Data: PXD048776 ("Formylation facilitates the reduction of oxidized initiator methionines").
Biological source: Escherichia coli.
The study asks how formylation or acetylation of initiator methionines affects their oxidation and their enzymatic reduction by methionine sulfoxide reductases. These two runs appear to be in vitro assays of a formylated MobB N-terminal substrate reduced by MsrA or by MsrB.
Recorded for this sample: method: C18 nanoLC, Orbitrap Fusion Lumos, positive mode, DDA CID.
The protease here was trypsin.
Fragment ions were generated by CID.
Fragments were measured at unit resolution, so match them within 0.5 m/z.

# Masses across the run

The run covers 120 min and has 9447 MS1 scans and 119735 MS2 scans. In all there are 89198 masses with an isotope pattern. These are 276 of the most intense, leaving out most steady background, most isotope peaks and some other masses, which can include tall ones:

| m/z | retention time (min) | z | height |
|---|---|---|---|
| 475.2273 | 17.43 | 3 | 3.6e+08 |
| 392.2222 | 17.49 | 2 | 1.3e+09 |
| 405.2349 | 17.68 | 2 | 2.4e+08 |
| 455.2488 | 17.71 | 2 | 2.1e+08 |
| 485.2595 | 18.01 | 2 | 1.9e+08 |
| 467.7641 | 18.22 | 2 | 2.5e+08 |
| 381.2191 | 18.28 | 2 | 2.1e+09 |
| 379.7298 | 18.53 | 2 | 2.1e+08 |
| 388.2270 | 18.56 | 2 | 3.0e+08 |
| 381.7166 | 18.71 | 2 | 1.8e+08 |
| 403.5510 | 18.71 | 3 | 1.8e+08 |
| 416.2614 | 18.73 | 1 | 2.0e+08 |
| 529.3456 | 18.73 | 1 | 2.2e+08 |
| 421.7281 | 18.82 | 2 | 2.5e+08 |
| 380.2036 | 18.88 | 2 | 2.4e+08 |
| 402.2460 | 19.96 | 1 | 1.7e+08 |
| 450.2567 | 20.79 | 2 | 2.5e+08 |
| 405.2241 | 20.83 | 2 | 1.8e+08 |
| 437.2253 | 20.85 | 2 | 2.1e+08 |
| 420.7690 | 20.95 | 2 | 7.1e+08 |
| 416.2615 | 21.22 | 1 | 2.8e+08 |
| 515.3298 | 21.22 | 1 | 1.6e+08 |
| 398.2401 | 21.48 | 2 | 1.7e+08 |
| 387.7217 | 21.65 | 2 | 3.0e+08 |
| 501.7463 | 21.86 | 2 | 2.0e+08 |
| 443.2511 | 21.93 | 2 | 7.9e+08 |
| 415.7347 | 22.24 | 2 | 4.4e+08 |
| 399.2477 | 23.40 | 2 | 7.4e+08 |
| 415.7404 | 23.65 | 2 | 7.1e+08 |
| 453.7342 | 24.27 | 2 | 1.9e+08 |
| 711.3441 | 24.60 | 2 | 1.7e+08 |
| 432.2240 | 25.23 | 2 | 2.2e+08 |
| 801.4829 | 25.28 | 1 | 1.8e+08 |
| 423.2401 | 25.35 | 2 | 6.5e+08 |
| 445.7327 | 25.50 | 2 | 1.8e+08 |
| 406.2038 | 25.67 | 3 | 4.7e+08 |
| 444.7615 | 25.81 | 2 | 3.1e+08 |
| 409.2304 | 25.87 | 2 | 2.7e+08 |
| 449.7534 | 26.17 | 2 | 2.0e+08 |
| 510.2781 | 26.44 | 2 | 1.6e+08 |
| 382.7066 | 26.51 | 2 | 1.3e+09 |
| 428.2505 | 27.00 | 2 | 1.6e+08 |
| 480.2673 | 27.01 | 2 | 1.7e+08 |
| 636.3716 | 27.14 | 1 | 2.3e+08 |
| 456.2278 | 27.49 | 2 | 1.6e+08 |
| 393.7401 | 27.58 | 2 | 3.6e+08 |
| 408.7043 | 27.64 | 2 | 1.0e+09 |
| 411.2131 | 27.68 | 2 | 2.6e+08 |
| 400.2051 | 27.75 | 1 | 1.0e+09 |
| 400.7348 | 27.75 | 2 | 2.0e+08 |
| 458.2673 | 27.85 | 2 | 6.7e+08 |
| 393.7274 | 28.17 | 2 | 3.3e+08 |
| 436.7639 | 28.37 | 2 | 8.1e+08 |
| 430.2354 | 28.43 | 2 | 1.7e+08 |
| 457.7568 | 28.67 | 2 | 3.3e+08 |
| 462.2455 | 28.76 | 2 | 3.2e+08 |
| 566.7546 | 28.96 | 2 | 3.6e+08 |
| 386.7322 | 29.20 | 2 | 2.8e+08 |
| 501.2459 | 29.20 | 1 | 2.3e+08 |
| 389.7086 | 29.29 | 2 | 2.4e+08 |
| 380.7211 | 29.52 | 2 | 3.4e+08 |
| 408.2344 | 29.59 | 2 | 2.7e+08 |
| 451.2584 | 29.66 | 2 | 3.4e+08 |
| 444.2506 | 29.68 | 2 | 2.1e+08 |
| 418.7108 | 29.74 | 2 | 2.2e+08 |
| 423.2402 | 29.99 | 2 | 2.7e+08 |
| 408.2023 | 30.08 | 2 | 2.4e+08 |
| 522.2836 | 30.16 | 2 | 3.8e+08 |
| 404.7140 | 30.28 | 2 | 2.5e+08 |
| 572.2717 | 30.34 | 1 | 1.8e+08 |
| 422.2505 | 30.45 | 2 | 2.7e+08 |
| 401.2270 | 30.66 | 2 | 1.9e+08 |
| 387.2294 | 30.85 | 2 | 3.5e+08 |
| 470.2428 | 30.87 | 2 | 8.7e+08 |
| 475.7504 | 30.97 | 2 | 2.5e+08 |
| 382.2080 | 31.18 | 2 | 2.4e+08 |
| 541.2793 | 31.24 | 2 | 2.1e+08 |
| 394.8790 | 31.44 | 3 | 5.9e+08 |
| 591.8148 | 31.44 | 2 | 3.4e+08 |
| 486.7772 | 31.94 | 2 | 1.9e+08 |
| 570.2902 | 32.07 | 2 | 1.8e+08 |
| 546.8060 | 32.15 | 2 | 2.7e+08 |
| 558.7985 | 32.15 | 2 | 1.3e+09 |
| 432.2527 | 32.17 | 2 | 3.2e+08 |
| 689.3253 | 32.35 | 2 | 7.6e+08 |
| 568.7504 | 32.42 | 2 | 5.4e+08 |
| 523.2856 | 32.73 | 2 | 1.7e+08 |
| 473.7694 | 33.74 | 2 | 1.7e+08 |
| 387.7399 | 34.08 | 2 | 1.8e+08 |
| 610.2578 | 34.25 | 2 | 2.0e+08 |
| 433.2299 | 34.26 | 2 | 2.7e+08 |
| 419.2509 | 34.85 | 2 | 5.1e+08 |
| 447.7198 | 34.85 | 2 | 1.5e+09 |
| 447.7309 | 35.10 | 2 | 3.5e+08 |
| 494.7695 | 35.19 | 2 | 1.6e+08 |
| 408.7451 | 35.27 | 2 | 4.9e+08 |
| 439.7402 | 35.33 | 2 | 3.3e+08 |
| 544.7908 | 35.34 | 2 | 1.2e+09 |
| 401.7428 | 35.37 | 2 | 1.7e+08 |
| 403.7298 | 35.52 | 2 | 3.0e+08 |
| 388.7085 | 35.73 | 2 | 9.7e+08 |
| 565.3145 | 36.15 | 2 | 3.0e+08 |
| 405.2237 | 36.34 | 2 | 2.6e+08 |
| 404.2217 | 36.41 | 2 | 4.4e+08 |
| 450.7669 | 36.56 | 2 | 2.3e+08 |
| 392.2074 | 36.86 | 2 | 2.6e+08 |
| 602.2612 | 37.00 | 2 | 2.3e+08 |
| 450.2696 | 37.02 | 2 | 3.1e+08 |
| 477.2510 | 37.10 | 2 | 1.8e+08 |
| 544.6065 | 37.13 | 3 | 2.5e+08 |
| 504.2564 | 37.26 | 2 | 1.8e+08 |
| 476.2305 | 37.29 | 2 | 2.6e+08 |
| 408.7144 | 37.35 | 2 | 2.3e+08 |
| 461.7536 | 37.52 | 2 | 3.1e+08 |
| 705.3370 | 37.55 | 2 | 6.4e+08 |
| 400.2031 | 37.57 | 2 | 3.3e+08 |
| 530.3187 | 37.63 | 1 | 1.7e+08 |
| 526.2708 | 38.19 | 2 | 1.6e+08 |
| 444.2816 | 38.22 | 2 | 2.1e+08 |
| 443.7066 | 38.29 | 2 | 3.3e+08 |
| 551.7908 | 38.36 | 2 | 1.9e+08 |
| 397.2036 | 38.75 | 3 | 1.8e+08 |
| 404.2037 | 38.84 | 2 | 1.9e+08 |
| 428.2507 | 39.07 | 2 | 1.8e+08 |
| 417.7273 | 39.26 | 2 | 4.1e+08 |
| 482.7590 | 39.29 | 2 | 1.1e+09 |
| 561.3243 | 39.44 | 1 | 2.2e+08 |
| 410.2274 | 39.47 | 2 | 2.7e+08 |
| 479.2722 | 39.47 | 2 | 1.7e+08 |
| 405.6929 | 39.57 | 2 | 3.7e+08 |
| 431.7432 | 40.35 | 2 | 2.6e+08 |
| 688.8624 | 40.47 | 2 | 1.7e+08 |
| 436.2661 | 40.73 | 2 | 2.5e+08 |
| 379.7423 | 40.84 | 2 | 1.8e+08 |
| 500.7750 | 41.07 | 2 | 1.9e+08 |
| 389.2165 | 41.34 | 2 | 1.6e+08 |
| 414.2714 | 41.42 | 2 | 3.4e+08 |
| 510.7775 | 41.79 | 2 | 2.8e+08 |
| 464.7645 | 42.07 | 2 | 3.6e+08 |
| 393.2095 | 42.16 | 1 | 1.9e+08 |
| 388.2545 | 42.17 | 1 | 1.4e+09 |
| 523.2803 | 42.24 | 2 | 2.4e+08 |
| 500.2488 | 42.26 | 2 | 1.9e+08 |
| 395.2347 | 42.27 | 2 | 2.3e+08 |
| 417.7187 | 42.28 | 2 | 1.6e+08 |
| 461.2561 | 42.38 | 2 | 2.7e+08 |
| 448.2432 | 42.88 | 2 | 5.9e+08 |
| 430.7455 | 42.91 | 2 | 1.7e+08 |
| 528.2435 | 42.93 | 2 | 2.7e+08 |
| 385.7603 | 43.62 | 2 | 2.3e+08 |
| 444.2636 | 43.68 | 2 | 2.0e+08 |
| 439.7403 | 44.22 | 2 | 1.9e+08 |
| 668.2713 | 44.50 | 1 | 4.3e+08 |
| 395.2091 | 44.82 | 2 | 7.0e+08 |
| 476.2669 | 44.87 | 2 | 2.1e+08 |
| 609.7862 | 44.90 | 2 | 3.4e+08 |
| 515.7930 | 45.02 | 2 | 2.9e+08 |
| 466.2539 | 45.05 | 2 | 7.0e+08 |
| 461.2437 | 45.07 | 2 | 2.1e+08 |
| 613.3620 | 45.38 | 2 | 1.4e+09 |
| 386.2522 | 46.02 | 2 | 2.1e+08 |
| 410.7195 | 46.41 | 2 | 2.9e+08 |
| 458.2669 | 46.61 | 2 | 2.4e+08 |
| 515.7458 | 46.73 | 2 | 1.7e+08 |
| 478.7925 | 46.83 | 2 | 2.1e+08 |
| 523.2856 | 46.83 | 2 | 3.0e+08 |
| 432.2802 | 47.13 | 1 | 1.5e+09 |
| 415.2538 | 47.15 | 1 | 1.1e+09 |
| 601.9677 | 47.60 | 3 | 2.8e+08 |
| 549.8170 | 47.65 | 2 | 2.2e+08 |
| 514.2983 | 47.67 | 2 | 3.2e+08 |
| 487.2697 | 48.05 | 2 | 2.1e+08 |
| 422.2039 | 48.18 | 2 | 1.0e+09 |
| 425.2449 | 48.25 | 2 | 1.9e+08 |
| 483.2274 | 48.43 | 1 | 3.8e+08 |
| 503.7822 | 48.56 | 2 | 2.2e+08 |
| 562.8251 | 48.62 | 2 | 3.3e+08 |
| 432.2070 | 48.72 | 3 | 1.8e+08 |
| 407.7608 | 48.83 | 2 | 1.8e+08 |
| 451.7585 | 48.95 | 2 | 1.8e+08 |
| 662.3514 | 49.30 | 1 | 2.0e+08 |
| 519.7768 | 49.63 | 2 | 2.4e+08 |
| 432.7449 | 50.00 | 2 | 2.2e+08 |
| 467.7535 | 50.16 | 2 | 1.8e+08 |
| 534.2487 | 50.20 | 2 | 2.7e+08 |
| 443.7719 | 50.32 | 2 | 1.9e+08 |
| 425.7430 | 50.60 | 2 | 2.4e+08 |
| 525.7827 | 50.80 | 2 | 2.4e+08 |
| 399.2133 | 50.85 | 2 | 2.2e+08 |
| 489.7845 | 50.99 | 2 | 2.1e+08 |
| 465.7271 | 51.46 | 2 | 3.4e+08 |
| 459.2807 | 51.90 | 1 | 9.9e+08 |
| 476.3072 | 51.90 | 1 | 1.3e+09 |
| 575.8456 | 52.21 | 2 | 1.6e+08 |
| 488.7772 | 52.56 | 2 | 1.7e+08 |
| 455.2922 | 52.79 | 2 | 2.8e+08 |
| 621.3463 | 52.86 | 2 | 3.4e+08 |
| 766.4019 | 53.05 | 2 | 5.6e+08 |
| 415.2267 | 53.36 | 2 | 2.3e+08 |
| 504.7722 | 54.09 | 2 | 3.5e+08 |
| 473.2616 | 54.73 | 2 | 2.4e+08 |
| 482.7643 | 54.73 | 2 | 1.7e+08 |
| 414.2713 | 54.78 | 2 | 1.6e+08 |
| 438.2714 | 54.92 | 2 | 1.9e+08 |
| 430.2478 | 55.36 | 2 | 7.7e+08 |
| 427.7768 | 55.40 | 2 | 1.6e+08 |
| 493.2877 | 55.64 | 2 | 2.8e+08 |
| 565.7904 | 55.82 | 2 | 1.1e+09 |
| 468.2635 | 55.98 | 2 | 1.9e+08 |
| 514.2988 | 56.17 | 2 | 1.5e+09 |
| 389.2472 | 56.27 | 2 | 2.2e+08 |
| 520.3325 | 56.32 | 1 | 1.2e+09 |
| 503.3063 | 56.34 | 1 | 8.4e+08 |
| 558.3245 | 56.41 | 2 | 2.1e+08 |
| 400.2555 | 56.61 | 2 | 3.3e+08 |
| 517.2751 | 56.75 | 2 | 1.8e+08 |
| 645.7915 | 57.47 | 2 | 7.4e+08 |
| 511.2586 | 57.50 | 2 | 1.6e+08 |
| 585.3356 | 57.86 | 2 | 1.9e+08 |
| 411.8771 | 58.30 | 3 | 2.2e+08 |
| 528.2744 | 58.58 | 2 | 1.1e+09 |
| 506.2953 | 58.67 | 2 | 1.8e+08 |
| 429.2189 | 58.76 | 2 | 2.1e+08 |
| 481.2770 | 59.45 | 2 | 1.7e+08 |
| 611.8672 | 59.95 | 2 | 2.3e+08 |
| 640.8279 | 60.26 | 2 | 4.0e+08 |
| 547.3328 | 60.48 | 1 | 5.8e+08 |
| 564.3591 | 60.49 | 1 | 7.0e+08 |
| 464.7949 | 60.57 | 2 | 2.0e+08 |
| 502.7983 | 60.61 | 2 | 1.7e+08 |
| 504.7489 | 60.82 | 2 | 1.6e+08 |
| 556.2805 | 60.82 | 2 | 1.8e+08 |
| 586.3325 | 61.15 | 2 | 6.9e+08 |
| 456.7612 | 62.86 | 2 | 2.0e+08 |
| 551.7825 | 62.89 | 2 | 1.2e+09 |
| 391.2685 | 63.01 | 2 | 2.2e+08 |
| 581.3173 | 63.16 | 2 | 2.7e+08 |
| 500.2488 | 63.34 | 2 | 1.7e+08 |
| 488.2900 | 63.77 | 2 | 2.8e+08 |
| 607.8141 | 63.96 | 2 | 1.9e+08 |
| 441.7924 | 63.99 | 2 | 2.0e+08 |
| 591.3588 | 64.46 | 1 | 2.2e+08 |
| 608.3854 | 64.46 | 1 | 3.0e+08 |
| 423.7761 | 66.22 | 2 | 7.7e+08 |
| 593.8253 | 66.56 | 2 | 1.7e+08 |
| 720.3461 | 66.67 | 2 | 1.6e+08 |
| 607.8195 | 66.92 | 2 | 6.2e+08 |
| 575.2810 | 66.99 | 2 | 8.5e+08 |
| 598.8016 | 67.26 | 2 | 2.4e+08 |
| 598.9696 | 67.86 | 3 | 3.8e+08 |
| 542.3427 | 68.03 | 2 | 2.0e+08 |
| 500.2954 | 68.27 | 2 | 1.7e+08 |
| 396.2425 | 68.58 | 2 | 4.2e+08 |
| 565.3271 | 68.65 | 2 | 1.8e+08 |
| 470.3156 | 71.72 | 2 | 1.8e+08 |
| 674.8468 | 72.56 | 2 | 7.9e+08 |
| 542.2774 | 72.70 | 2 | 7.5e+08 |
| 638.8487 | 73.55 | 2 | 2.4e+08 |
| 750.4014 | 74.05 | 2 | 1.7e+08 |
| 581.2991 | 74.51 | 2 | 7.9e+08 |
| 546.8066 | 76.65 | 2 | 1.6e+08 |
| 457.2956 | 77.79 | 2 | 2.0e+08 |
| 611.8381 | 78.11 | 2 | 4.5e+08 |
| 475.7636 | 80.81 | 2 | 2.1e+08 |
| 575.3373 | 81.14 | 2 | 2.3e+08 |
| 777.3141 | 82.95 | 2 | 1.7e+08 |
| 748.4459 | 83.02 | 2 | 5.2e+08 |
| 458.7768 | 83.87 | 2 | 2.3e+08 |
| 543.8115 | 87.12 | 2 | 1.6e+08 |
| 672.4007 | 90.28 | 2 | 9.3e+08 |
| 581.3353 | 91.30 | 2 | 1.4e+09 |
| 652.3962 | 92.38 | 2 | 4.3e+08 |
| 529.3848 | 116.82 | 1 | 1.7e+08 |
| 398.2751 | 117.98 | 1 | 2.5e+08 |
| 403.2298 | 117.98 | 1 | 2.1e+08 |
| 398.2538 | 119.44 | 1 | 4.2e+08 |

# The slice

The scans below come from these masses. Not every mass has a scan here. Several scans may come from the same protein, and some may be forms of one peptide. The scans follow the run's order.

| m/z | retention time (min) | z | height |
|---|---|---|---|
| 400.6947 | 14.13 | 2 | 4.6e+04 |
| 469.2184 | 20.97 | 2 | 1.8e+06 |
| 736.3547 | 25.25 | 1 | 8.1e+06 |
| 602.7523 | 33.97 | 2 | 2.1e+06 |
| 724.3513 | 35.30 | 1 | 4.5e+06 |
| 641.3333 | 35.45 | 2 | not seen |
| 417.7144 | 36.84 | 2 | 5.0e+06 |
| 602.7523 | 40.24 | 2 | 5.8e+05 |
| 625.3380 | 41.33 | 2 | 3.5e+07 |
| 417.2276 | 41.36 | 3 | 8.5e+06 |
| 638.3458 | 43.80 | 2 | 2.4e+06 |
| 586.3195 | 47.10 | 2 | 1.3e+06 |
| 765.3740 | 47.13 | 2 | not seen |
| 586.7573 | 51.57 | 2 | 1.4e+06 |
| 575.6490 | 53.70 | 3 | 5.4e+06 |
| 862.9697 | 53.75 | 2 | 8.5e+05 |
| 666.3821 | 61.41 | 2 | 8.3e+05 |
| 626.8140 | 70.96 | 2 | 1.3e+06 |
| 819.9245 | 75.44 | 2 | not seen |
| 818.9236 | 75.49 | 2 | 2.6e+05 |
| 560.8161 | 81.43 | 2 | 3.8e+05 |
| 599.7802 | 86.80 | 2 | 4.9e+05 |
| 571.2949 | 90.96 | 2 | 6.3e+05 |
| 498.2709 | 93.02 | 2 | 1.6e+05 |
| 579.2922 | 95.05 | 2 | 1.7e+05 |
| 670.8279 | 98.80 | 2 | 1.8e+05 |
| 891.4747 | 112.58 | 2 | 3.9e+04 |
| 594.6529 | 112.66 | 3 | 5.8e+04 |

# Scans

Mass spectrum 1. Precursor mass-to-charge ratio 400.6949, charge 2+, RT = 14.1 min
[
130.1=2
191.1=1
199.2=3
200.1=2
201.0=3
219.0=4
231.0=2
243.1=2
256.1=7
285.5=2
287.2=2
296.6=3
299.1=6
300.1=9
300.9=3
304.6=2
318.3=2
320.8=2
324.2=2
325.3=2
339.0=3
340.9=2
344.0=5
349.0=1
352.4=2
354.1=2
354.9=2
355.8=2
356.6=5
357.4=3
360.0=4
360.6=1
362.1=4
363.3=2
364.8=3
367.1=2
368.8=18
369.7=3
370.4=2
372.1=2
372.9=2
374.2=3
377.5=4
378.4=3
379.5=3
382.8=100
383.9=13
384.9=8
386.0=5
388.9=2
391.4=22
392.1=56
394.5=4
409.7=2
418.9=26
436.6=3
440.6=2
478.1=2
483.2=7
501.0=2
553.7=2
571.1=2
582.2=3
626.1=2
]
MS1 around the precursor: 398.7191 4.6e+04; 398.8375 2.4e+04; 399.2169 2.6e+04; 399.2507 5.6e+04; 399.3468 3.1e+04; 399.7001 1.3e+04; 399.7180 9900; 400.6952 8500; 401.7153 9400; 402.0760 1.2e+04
Interpreted peaks: b2-H2O (201.0), b2 (219.0), b3-H2O (300.1), y3 (368.8), y3 13C (369.7), prec-H2O 2+ (391.4), y4 (483.2), y5 (582.2)
Proposed peptide: M[+15.9949]AVNGHR
Estimated probability: 90%
Protein: Xaa-Pro dipeptidase (pepQ, P21165)

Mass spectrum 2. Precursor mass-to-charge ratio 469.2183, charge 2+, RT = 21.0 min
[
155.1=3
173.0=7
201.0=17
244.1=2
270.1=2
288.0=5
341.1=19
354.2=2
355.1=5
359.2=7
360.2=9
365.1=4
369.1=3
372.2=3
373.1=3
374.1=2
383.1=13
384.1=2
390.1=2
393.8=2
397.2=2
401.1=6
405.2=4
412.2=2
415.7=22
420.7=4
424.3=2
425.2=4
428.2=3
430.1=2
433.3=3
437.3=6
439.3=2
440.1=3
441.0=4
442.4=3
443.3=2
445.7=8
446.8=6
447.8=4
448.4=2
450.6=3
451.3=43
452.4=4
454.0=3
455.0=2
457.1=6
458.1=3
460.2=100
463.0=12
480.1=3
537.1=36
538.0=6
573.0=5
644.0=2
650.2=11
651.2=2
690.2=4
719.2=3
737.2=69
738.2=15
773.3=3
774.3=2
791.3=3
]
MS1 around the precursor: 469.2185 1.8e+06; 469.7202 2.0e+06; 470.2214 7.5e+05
Interpreted peaks: a2 (173.0), b2 (201.0), b3-H2O (270.1), b3 (288.0), y7-H2O 2+ (360.2), y3 (365.1), b4-H2O (383.1), b4-H2O 13C (384.1), b4 (401.1), a5 (430.1), b5-H2O (440.1), prec-H2O 2+ (460.2), y4-NH3 (463.0), y4 (480.1), y5 (537.1), y5 13C (538.0), y6 (650.2), y6 13C (651.2), y7-H2O (719.2), y7 (737.2), y7 13C (738.2), b8-H2O (773.3), b8-H2O 13C (774.3), b8 (791.3)
Proposed peptide: AESIGDAM[+15.9949]K
Estimated probability: 99%
Protein: PTS system N-acetylglucosamine-specific EIICBA component (nagE, P09323)

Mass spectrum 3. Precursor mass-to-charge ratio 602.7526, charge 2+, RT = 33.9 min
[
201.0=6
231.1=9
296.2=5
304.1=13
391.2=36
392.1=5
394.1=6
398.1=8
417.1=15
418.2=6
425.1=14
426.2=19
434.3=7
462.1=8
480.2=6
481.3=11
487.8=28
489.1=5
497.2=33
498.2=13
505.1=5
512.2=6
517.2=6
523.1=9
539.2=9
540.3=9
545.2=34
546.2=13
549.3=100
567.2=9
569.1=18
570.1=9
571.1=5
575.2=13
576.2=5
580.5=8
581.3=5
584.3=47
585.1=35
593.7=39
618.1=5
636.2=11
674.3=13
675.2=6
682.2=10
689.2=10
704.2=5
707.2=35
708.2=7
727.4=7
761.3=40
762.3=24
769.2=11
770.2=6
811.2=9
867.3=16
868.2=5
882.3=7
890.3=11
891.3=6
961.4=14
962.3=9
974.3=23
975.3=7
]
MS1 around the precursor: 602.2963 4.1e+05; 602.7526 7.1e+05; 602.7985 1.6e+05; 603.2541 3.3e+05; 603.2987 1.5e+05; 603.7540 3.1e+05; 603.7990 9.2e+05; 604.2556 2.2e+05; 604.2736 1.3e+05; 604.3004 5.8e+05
Interpreted peaks: b2 (231.1), b3 (394.1), y3-H2O (480.2), y7 2+ (487.8), b4-H2O (505.1), b4 (523.1), y4 (569.1), prec-H2O 2+ (593.7), b5-H2O (618.1), b5 (636.2), y5 (682.2), b6-H2O (689.2), b6 (707.2), b6 13C (708.2), y6 (811.2), b7 (867.3), b7 13C (868.2), y7 (974.3), y7 13C (975.3)
Proposed peptide: TEYELAC[+57.0215]M[+31.9898]R
Estimated probability: 90%
Protein: Xaa-Pro dipeptidase (pepQ, P21165)

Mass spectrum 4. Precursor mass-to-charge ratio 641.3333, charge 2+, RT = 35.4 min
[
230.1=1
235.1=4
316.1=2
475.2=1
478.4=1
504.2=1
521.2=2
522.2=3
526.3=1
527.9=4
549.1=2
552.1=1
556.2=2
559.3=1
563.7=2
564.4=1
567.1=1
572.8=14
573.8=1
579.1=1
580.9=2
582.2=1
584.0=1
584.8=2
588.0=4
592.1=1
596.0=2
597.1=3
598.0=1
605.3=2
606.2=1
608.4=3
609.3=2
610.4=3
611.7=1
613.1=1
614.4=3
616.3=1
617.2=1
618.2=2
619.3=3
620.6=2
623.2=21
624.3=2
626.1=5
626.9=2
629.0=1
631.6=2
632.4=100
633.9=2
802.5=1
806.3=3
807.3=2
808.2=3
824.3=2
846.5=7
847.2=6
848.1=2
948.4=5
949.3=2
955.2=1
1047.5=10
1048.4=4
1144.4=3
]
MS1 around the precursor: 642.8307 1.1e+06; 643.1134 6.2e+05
Interpreted peaks: b2 (235.1), b3-H2O (316.1), y10 2+ (572.8), prec-H2O 2+ (632.4), y7 (847.2), y7 13C (848.1), y8 (948.4), y8 13C (949.3), y9 (1047.5), y9 13C (1048.4), y10 (1144.4)
Proposed peptide: HPVTPW[+31.9898]GVQTK
Estimated probability: 70%
Other contenders: anything else (30%)
Protein: Large ribosomal subunit protein uL2 (rplB, P60424), if the peptide is right

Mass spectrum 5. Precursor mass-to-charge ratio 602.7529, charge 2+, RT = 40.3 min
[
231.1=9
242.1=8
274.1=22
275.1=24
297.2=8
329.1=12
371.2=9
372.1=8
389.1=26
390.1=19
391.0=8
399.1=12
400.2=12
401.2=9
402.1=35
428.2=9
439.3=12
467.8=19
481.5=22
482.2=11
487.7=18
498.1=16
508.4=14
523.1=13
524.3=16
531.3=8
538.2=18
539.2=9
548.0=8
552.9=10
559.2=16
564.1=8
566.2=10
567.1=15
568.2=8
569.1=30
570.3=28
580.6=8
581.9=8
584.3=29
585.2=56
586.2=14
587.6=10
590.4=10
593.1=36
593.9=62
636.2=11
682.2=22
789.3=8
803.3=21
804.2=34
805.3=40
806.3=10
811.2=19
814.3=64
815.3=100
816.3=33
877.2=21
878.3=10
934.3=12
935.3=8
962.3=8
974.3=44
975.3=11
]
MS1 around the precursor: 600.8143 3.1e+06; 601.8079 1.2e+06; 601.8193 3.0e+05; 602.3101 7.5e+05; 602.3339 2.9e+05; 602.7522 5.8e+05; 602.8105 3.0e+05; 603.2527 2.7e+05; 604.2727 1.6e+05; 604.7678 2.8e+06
Same precursor as scan 3, but 6 min later. Recurring here: scan 3's b2, b4, b5, y4, y5, y6, y7 and y7 2+.
Interpreted peaks: b2 (231.1), y7 2+ (487.7), y3 (498.1), b4 (523.1), y4 (569.1), prec-H2O 2+ (593.9), b5 (636.2), y5 (682.2), y6 (811.2), y7 (974.3), y7 13C (975.3)
Proposed peptide: TEYELAC[+57.0215]M[+31.9898]R
Estimated probability: 90%
Protein: Xaa-Pro dipeptidase (pepQ, P21165)

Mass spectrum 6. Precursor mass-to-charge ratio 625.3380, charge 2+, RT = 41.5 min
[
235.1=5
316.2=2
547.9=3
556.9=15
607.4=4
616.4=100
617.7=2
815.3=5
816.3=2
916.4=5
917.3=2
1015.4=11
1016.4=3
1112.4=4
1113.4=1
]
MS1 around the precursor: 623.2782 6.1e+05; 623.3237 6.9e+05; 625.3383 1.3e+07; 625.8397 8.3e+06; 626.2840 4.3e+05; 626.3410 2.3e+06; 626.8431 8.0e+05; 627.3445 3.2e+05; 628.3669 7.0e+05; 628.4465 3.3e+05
Interpreted peaks: b2 (235.1), b3-H2O (316.2), y10-H2O 2+ (547.9), y10 2+ (556.9), prec-H2O 2+ (616.4), y7 (815.3), y7 13C (816.3), y8 (916.4), y8 13C (917.3), y9 (1015.4), y9 13C (1016.4), y10 (1112.4), y10 13C (1113.4)
Proposed peptide: HPVTPWGVQTK
Estimated probability: 90%
Protein: Large ribosomal subunit protein uL2 (rplB, P60424)

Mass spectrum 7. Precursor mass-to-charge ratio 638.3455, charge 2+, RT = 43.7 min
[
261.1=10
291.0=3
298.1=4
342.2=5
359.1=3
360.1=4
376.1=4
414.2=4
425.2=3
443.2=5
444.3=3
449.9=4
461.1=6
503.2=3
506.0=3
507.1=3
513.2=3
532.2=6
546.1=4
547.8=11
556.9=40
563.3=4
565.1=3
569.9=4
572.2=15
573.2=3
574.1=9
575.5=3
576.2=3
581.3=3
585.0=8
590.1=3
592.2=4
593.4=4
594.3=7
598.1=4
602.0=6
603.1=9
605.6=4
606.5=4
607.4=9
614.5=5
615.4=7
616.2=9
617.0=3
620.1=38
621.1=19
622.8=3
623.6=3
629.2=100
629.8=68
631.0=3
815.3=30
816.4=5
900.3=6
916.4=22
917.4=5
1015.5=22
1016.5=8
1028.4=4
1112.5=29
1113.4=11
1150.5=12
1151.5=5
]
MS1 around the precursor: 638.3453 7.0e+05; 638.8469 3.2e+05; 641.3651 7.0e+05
Compared with scan 6, this peptide measures about 26.02 Da heavier. Recurring here: that scan's y7, y8, y9, y10 and y10 2+. Moved by the same mass: scan 6's b2 to 261.1.
Interpreted peaks: b2 (261.1), b3-H2O (342.2), y3-NH3 (359.1), b3 (360.1), y3 (376.1), b4-H2O (443.2), b4 (461.1), y5 (532.2), y10-H2O 2+ (547.8), y10 2+ (556.9), prec-H2O 2+ (629.2), y7 (815.3), y7 13C (816.4), b8 (900.3), y8 (916.4), y8 13C (917.4), y9 (1015.5), y9 13C (1016.5), b9 (1028.4), y10 (1112.5), y10 13C (1113.4)
Proposed peptide: [+26.0157]-HPVTPWGVQTK
Estimated probability: 80%
Other contenders: anything else (20%)
Protein: Large ribosomal subunit protein uL2 (rplB, P60424), if the peptide is right

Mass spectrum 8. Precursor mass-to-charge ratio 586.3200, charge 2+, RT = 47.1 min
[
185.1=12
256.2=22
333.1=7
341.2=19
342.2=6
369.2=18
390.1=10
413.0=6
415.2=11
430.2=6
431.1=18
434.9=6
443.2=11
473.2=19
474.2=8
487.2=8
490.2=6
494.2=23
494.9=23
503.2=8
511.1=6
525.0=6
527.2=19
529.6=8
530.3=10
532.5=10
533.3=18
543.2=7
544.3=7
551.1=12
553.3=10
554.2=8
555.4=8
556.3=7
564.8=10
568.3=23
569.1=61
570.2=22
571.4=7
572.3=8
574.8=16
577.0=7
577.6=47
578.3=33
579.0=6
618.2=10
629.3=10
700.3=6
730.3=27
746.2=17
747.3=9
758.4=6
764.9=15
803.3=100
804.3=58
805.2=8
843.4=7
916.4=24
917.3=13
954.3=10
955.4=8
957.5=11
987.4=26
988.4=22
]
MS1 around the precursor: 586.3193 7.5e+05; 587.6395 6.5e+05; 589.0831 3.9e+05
Interpreted peaks: b2 (185.1), b3 (256.2), y3 (333.1), a4 (341.2), b4 (369.2), y4 (390.1), y10 2+ (494.2), y5 (503.2), y11 2+ (529.6), prec-H2O 2+ (577.6), prec-NH3 2+ (578.3), y6 (618.2), y7 (746.2), y7 13C (747.3), y8 (803.3), y8 13C (804.3), y9 (916.4), y9 13C (917.3), b10 (954.3), y10 (987.4)
Proposed peptide: IAAIGQDLGDAK
Estimated probability: 99%
Protein: Allantoinase (allB, P77671)

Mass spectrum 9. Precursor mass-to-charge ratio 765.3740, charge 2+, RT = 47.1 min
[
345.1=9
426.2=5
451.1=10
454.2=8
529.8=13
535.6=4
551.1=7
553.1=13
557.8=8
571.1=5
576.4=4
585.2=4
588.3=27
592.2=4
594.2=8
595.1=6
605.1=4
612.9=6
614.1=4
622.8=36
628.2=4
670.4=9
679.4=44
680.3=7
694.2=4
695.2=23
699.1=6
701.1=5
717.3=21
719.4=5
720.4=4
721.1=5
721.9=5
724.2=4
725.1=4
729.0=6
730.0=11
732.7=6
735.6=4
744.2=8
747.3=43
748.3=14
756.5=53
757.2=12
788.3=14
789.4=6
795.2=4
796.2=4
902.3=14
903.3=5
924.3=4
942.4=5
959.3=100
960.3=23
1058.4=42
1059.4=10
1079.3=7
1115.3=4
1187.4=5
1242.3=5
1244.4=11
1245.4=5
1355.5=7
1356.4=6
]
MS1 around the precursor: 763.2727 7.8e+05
Interpreted peaks: y3 (451.1), b5-H2O (454.2), y9 2+ (529.8), b6-H2O (553.1), y4 (588.3), y10 2+ (594.2), y11 2+ (622.8), b7 (628.2), y12-H2O 2+ (670.4), y12 2+ (679.4), y5-H2O (699.1), y5 (717.3), b8-H2O (724.2), y13 2+ (730.0), prec-H2O 2+ (756.5), y6 (788.3), y6 13C (789.4), b9-H2O (795.2), y7 (902.3), y7 13C (903.3), b10-H2O (924.3), b10 (942.4), y8 (959.3), y8 13C (960.3), y9 (1058.4), y9 13C (1059.4), b11 (1079.3), y10 (1187.4), b12 (1242.3), y11 (1244.4), y11 13C (1245.4), b13 (1355.5), b13 13C (1356.4)
Proposed peptide: ATLGEVGNAEHM[+31.9898]LR
Estimated probability: 90%
Protein: Large ribosomal subunit protein uL2 (rplB, P60424)

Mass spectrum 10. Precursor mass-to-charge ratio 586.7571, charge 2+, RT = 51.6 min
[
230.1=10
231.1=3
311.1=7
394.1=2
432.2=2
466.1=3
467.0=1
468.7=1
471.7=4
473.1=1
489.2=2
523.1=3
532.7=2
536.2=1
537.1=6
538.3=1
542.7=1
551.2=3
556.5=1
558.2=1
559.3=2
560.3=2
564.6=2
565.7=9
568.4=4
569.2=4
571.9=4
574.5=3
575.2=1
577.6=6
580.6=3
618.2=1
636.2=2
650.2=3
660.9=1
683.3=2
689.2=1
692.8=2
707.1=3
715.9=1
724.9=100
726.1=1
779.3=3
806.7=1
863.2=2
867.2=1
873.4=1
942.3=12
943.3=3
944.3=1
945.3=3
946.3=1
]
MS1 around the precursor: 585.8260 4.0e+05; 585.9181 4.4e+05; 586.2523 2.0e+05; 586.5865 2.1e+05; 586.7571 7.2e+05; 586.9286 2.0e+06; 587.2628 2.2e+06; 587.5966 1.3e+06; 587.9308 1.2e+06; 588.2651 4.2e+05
Compared with scan 3, the neutral mass is about 31.99 Da lighter. Recurring here: that scan's b2, b4 and b6. Moved by the same mass, divided by the ion's charge: scan 3's y4 to 537.1, y5 to 650.2, y6 to 779.3, y7 to 942.3, y7 2+ to 471.7.
Interpreted peaks: b2 (231.1), y3 (466.1), y3 13C (467.0), y7 2+ (471.7), b4 (523.1), y4 (537.1), y4 13C (538.3), prec-H2O 2+ (577.6), y5 (650.2), b6 (707.1), y6 (779.3), y7 (942.3), y7 13C (943.3)
Proposed peptide: TEYELAC[+57.0215]MR
Estimated probability: 99%
Protein: Xaa-Pro dipeptidase (pepQ, P21165)

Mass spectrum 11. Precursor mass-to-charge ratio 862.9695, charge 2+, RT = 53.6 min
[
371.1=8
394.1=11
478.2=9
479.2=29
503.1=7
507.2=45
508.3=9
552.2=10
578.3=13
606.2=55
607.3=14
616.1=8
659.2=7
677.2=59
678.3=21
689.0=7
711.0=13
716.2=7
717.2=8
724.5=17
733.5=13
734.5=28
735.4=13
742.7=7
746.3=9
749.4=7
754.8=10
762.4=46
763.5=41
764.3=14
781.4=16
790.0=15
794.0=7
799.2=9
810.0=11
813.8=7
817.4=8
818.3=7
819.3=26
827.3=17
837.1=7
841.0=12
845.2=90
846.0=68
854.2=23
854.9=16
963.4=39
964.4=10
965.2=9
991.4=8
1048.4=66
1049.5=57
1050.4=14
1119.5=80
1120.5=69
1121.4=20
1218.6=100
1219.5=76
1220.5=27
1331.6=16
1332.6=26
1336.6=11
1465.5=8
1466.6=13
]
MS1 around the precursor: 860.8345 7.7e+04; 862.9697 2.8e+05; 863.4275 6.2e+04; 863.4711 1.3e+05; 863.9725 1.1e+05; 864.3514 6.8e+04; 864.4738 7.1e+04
Interpreted peaks: y3-H2O (371.1), b4 (394.1), a5 (479.2), b5 (507.2), b5 13C (508.3), y4 (552.2), a6 (578.3), b6 (606.2), b6 13C (607.3), b7-H2O (659.2), b7 (677.2), b7 13C (678.3), b8-H2O (716.2), b8-NH3 (717.2), b14 2+ (733.5), y6 (762.4), b15 2+ (790.0), y15 2+ (827.3), prec-H2O 2+ (854.2), b10 (963.4), b10 13C (964.4), y8 (991.4), y9 (1048.4), y10 (1119.5), y10 13C (1120.5), y11 (1218.6), y11 13C (1219.5), y12 (1331.6), b13 (1336.6)
Proposed peptide: AQGHIVAGQTPLYEIK
Estimated probability: 99%
Protein: PTS system N-acetylglucosamine-specific EIICBA component (nagE, P09323)

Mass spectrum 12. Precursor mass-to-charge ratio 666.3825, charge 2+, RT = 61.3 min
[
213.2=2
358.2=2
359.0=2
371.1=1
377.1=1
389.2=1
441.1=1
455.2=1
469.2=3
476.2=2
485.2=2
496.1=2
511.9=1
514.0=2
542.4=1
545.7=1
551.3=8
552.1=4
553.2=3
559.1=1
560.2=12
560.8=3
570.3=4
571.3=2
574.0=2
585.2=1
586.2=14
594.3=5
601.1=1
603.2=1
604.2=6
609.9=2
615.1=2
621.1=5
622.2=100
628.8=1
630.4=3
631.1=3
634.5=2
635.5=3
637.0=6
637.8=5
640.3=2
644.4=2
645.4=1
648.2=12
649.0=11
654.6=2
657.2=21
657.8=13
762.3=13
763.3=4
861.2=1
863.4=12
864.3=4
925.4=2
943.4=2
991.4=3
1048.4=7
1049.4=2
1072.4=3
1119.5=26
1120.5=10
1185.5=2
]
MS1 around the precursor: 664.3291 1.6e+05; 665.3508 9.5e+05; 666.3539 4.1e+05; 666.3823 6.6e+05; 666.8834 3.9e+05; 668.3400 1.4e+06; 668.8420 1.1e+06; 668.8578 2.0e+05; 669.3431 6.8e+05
Compared with scan 11, this peptide measures about 393.17 Da lighter. The peaks in common include scan 11's y6, y8, y9 and y10. Moved by the same mass: that scan's b6 to 213.2 (b2 here), b10 to 570.3 (b6 here), b13 to 943.4 (b9 here).
Interpreted peaks: b2 (213.2), b5 (469.2), y10-H2O 2+ (551.3), y10 2+ (560.2), b6 (570.3), b6 13C (571.3), y5-NH3 (648.2), prec-H2O 2+ (657.2), y6 (762.3), y7 (863.4), y7 13C (864.3), b9 (943.4), y8 (991.4), y9 (1048.4), y9 13C (1049.4), b10 (1072.4), y10 (1119.5), y10 13C (1120.5)
Proposed peptide: IVAGQTPLYEIK
Estimated probability: 99%
Protein: PTS system N-acetylglucosamine-specific EIICBA component (nagE, P09323)

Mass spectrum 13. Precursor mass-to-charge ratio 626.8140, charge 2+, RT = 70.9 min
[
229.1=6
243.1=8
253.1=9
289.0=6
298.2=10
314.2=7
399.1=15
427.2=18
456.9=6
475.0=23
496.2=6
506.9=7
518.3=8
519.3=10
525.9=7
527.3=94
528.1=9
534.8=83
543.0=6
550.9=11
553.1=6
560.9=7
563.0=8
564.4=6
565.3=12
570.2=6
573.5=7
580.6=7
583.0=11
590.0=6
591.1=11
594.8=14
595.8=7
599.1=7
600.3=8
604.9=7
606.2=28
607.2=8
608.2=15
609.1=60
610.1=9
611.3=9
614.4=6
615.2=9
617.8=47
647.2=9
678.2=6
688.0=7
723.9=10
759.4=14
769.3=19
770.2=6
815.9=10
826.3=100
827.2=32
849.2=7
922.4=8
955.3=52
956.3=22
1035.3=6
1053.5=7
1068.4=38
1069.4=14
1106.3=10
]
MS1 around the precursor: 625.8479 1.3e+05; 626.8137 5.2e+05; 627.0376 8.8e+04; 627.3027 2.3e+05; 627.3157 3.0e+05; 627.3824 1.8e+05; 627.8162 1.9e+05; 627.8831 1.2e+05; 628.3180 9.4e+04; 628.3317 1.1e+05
Interpreted peaks: b3 (298.2), a4 (399.1), b4 (427.2), y4 (519.3), y9 2+ (534.8), y10 2+ (570.2), y5 (606.2), y5 13C (607.2), prec-H2O 2+ (617.8), b6 (647.2), y6 (769.3), y6 13C (770.2), y7 (826.3), y7 13C (827.2), b8 (849.2), y8 (955.3), y8 13C (956.3), y9 (1068.4), y9 13C (1069.4), b10 (1106.3)
Proposed peptide: LALEGYSDAWK
Estimated probability: 99%
Protein: Flagellar motor switch protein FliM (fliM, P06974)

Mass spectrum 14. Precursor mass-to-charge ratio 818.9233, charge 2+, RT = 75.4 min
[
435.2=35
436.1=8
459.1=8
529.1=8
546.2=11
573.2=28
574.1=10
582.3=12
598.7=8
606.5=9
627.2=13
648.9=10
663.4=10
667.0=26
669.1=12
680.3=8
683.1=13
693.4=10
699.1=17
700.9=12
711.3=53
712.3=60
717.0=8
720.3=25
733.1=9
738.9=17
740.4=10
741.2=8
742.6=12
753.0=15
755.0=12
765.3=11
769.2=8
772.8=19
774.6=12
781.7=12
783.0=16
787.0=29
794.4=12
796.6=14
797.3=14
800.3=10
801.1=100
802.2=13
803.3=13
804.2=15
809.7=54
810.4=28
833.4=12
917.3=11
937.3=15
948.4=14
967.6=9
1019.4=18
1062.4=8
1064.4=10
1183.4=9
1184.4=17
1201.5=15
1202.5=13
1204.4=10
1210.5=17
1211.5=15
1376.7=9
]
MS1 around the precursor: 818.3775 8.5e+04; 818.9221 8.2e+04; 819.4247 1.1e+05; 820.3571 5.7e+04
Interpreted peaks: b5-H2O (529.1), y5 (573.2), y5 13C (574.1), y6 (720.3), b8 (804.2), prec-H2O 2+ (809.7), y7 (833.4), b9 (917.3), y8 (948.4), y9 (1019.4), b10 (1064.4), y13 (1376.7)
Proposed peptide: LM[+15.9949]ATNAADIFGLQQK
Estimated probability: 99%
Protein: Allantoinase (allB, P77671)

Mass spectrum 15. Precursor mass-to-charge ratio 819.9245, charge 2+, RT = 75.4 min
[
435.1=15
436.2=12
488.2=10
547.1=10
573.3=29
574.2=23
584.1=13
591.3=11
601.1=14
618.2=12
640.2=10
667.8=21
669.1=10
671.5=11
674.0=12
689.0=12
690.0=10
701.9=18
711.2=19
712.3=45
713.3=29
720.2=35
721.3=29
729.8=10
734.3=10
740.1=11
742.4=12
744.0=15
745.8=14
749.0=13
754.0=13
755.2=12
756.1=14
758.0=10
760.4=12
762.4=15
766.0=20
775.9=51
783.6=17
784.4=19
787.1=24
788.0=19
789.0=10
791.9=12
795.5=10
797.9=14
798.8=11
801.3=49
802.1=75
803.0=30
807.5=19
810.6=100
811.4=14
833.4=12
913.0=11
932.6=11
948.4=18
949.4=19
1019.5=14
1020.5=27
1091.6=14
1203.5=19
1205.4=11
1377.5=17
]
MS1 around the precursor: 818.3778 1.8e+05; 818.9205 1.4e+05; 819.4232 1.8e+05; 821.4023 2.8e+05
Interpreted peaks: b5 (547.1), y5 (573.3), b6-NH3 (601.1), b6 (618.2), y13 2+ or b7 (689.0), y6 (720.2), y14 2+ (762.4), b8-NH3 (787.1), prec-NH3 2+ (810.6), y7 (833.4), y8 (948.4), y9 (1019.5)
Proposed peptide: LM[+15.9949]ATNAADIFGLQQK picked at isotope +2
Estimated probability: 99%
Protein: Allantoinase (allB, P77671)

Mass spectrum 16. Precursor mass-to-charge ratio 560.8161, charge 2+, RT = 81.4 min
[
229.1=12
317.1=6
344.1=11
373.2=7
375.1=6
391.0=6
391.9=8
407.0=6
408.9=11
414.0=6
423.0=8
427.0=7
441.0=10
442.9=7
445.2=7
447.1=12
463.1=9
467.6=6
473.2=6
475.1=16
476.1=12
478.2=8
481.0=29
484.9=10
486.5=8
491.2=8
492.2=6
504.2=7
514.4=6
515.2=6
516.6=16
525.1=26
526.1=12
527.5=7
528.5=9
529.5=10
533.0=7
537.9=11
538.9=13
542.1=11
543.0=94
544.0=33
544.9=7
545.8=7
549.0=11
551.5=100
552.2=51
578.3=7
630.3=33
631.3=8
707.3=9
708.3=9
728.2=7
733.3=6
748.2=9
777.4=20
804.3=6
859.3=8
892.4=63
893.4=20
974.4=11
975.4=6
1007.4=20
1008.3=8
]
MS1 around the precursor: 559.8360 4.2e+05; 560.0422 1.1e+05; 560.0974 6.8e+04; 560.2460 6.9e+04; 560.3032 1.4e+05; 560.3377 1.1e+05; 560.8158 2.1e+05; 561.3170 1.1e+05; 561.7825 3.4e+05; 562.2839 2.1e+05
Interpreted peaks: b2 (229.1), b3 (344.1), y3 (373.2), a4 (463.1), b4-H2O (473.2), b4 (491.2), y9 2+ (504.2), y5 (543.0), y5 13C (544.0), prec-H2O 2+ (551.5), b5 (578.3), y6 (630.3), y6 13C (631.3), b7 (748.2), y7 (777.4), y8 (892.4), y8 13C (893.4), b9 (974.4), b9 13C (975.4), y9 (1007.4), y9 13C (1008.3)
Proposed peptide: IDDFSGLIIK
Estimated probability: 99%
Protein: PTS system N-acetylglucosamine-specific EIICBA component (nagE, P09323)

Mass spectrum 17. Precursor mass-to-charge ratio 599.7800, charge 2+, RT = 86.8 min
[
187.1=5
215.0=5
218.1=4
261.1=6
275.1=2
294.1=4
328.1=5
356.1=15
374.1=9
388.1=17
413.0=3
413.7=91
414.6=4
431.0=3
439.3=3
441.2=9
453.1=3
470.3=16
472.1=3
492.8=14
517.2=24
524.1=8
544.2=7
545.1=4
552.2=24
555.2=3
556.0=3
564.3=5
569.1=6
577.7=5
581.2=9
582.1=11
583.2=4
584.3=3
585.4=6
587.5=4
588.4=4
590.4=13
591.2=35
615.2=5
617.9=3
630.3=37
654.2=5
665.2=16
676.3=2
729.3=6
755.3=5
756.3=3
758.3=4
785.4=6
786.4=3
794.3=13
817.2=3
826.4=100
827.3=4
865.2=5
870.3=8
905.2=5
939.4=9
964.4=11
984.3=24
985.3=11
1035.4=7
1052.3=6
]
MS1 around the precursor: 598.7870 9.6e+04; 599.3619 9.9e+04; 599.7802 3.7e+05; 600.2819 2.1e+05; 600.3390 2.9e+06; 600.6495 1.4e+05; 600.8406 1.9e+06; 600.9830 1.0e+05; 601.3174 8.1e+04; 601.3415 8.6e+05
Interpreted peaks: a2 (187.1), b2 (215.0), y2 (294.1), y3 (441.2), y7 2+ (492.8), y4-NH3 (552.2), y4 (569.1), b5 (630.3), y5 (755.3), y5 13C (756.3), b6 (758.3), y6 (870.3), b7 (905.2), y7 (984.3), y7 13C (985.3), b8-NH3 (1035.4), b8 (1052.3)
Proposed peptide: DVNDWQFFK
Estimated probability: 99%
Protein: Allantoinase (allB, P77671)

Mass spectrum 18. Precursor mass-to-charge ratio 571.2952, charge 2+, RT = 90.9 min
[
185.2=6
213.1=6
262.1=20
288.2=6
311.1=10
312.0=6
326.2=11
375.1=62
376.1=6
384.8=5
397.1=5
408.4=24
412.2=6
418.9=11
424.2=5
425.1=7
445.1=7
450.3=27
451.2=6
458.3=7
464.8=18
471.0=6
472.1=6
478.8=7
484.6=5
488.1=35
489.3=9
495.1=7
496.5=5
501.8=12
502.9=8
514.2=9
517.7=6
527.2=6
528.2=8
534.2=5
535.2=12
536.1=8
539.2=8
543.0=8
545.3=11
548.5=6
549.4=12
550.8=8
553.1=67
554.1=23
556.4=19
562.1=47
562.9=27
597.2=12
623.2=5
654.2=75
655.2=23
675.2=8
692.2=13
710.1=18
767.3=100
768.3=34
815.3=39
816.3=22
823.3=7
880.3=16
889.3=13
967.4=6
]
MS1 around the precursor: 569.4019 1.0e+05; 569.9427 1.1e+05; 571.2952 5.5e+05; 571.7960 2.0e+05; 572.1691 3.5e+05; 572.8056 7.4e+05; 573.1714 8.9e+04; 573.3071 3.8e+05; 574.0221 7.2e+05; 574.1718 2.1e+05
Interpreted peaks: b2 (262.1), b3 (375.1), b3 13C (376.1), y3 (450.3), y3 13C (451.2), b4-NH3 (471.0), b4 (488.1), b4 13C (489.3), b5-H2O (527.2), b5-NH3 (528.2), b5 (545.3), prec-H2O 2+ (562.1), y4 (597.2), y5 (654.2), y5 13C (655.2), b6-NH3 (675.2), b6 (692.2), y6 (767.3), y6 13C (768.3), y7 (880.3), b8 (967.4)
Proposed peptide: M[+15.9949]NILGFFQR
Estimated probability: 99%
Protein: PTS system N-acetylglucosamine-specific EIICBA component (nagE, P09323)

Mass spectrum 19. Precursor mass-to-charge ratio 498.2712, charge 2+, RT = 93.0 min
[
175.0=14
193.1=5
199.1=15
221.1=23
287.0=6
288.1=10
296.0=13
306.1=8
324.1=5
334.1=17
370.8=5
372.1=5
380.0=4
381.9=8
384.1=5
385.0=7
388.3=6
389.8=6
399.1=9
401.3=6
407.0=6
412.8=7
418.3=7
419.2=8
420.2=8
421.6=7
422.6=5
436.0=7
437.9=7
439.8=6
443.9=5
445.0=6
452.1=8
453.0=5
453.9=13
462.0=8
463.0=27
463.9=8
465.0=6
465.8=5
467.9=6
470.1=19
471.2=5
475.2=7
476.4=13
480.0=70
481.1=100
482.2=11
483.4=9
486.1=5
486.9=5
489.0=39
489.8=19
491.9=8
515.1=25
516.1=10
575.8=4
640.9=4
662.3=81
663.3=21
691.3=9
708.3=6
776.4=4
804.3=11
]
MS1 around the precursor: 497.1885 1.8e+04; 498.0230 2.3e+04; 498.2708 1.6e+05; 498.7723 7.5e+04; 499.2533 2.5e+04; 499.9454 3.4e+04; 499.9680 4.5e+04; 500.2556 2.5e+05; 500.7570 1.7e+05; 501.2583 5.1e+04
Interpreted peaks: y1 (175.0), a2 (193.1), b2 (221.1), y2 (288.1), a3 (306.1), b3 (334.1), y3 (401.3), b4 (481.1), b4 13C (482.2), prec-H2O 2+ (489.0), y4 (515.1), y4 13C (516.1), y5 (662.3), y5 13C (663.3), b6-NH3 (691.3), b6 (708.3), b7-NH3 (804.3)
Proposed peptide: M[+31.9898]GLFNLLR
Estimated probability: 85%
Other contenders: anything else (15%)
Protein: Flagellar motor switch protein FliM (fliM, P06974)

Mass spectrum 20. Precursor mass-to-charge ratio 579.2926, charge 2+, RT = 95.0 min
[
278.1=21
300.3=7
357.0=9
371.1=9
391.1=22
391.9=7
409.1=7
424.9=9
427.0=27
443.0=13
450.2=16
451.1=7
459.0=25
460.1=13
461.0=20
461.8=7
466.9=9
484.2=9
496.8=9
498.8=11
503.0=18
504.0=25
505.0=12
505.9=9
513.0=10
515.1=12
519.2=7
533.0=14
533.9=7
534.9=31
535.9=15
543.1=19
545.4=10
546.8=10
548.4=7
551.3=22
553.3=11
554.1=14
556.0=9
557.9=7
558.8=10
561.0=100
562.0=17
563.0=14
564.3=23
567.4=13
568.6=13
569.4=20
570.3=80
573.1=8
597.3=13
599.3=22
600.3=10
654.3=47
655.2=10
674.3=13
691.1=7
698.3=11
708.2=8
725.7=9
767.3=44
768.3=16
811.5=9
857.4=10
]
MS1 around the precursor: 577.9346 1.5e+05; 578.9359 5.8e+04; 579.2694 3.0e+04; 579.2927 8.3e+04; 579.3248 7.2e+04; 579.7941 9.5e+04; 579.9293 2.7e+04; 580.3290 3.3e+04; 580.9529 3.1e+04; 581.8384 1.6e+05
Relative to scan 18, the neutral mass is about 15.99 Da heavier. Shared peaks include that scan's y3, y4, y5 and y6. Shifted by that mass: that scan's b2 to 278.1, b3 to 391.1, b6 to 708.2.
Interpreted peaks: b2 (278.1), b3 (391.1), b3 13C (391.9), y3 (450.2), b5-H2O (543.1), prec-H2O 2+ (570.3), y4 (597.3), y5 (654.3), y5 13C (655.2), b6-NH3 (691.1), b6 (708.2), y6 (767.3), y6 13C (768.3)
Proposed peptide: M[+31.9898]NILGFFQR
Estimated probability: 90%
Protein: PTS system N-acetylglucosamine-specific EIICBA component (nagE, P09323)

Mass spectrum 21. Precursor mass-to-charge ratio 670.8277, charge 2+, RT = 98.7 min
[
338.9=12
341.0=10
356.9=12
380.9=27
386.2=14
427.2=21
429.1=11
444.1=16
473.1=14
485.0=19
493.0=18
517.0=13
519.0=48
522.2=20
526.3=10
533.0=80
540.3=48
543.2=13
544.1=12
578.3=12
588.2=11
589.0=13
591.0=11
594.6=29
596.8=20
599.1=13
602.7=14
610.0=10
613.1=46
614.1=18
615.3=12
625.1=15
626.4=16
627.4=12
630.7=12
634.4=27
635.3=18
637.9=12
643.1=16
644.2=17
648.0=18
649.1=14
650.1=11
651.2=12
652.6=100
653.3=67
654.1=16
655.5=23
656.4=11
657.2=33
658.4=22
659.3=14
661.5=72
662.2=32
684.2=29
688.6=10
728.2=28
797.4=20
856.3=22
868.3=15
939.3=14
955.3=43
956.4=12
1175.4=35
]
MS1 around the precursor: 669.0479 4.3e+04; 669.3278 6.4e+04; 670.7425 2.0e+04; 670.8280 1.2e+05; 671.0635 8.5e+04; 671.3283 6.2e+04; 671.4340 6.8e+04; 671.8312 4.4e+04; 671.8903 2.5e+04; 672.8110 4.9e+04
Interpreted peaks: b6 (473.1), y4 (485.0), y6 (613.1), y6 13C (614.1), b8 (657.2), prec-H2O 2+ (661.5), y7 (684.2), b9 (728.2), y8 (797.4), b11 (856.3), y9 (868.3), y10 (939.3), b12 (955.3), b12 13C (956.4), b14 (1175.4)
Proposed peptide: DSAGAAALAGAVGYF
Estimated probability: 99%
Protein: PTS system N-acetylglucosamine-specific EIICBA component (nagE, P09323)

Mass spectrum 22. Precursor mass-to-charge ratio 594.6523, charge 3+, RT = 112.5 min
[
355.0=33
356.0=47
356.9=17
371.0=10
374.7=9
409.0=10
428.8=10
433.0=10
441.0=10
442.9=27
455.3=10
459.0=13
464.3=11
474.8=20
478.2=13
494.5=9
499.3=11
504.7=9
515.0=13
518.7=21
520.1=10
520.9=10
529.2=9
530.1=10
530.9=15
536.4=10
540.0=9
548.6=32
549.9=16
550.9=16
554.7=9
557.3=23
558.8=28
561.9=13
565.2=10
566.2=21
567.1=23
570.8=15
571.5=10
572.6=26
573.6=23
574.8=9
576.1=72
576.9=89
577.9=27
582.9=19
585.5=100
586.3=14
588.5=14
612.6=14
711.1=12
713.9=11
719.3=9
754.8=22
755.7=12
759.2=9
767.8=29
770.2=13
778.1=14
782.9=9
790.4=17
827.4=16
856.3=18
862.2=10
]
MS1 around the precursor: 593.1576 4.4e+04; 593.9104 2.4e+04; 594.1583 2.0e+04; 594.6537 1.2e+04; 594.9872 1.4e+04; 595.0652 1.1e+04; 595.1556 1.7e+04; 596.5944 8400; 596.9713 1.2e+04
Interpreted peaks: b9-H2O 2+ (356.0), b11 2+ (428.8), y9 2+ (499.3), b14 2+ (588.5), y7 (827.4), b11 (856.3)
Proposed peptide: DSAGAAALAGAVGYFVLTK
Estimated probability: 90%
Protein: PTS system N-acetylglucosamine-specific EIICBA component (nagE, P09323)

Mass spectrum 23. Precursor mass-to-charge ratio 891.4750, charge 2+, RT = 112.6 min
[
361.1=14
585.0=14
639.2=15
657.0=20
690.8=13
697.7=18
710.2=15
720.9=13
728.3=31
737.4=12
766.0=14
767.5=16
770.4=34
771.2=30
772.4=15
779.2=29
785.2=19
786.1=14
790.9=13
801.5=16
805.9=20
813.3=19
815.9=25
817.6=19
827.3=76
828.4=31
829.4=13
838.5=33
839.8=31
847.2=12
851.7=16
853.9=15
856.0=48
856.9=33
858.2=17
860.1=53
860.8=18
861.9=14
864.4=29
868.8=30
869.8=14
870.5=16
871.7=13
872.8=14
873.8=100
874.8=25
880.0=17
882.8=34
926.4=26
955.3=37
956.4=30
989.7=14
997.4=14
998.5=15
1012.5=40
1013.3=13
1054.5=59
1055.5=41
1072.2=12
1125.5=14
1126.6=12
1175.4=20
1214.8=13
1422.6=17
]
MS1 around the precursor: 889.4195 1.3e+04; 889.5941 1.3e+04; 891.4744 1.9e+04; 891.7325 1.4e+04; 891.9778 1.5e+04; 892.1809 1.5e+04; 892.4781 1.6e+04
Relative to scan 21, the neutral mass is about 441.29 Da heavier. The peaks in common include that scan's b9, b12 and b14. Moved by the same mass: that scan's y4 to 926.4 (y8 here), y6 to 1054.5 (y10 here), y7 to 1125.5 (y11 here).
Interpreted peaks: y3 (361.1), b8-H2O (639.2), y14 2+ (690.8), b9-H2O (710.2), b9 (728.3), y6 (770.4), b10 (785.2), y7 (827.3), y7 13C (828.4), y8 (926.4), b12 (955.3), y9 (997.4), b13 (1012.5), b13 13C (1013.3), y10 (1054.5), y10 13C (1055.5), y11 (1125.5), y11 13C (1126.6), b14 (1175.4)
Proposed peptide: DSAGAAALAGAVGYFVLTK
Estimated probability: 99%
Protein: PTS system N-acetylglucosamine-specific EIICBA component (nagE, P09323)

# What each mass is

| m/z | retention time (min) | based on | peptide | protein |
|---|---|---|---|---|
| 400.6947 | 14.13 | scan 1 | M[+15.9949]AVNGHR | pepQ |
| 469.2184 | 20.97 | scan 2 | AESIGDAM[+15.9949]K | nagE |
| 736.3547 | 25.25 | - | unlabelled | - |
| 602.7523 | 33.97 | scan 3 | TEYELAC[+57.0215]M[+31.9898]R | pepQ |
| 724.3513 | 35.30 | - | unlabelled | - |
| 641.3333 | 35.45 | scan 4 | HPVTPW[+31.9898]GVQTK (uncertain) | rplB, if the peptide is right |
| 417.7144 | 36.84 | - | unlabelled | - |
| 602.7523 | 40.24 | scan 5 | TEYELAC[+57.0215]M[+31.9898]R | pepQ |
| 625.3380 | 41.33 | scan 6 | HPVTPWGVQTK | rplB |
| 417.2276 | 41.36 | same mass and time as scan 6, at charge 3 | HPVTPWGVQTK | rplB |
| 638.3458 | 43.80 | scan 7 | [+26.0157]-HPVTPWGVQTK (uncertain) | rplB, if the peptide is right |
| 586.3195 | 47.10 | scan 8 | IAAIGQDLGDAK | allB |
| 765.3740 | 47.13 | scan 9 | ATLGEVGNAEHM[+31.9898]LR | rplB |
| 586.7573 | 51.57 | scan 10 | TEYELAC[+57.0215]MR | pepQ |
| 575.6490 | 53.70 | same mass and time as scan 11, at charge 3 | AQGHIVAGQTPLYEIK | nagE |
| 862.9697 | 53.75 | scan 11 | AQGHIVAGQTPLYEIK | nagE |
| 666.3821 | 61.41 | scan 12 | IVAGQTPLYEIK | nagE |
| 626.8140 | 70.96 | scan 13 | LALEGYSDAWK | fliM |
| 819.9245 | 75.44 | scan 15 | LM[+15.9949]ATNAADIFGLQQK picked at isotope +2 | allB |
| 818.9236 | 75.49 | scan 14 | LM[+15.9949]ATNAADIFGLQQK | allB |
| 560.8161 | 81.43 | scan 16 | IDDFSGLIIK | nagE |
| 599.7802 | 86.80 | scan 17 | DVNDWQFFK | allB |
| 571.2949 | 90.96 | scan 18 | M[+15.9949]NILGFFQR | nagE |
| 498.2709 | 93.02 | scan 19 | M[+31.9898]GLFNLLR | fliM |
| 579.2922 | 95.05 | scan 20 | M[+31.9898]NILGFFQR | nagE |
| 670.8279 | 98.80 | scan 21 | DSAGAAALAGAVGYF | nagE |
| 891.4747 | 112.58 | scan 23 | DSAGAAALAGAVGYFVLTK | nagE |
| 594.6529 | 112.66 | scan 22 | DSAGAAALAGAVGYFVLTK | nagE |

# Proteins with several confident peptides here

- Scans 1, 3, 5 and 10: 2 peptides of Xaa-Pro dipeptidase (pepQ, P21165). These scans cover residues 163-171 and 176-182 of its 443 residues.
- Scans 2, 11, 12, 16, 18, 20, 21, 22 and 23: 7 peptides of PTS system N-acetylglucosamine-specific EIICBA component (nagE, P09323). These scans cover residues 1-9, 67-85, 455-463 and 622-647 of its 648 residues.
- Scans 6 and 9: 2 peptides of Large ribosomal subunit protein uL2 (rplB, P60424). These scans cover residues 190-203 and 243-253 of its 273 residues. Scans 4 and 7 may belong here too.
- Scans 8, 14, 15 and 17: 3 peptides of Allantoinase (allB, P77671). These scans cover residues 30-41, 163-171 and 363-377 of its 453 residues.
- Scans 13 and 19: 2 peptides of Flagellar motor switch protein FliM (fliM, P06974). These scans cover residues 67-74 and 160-170 of its 334 residues.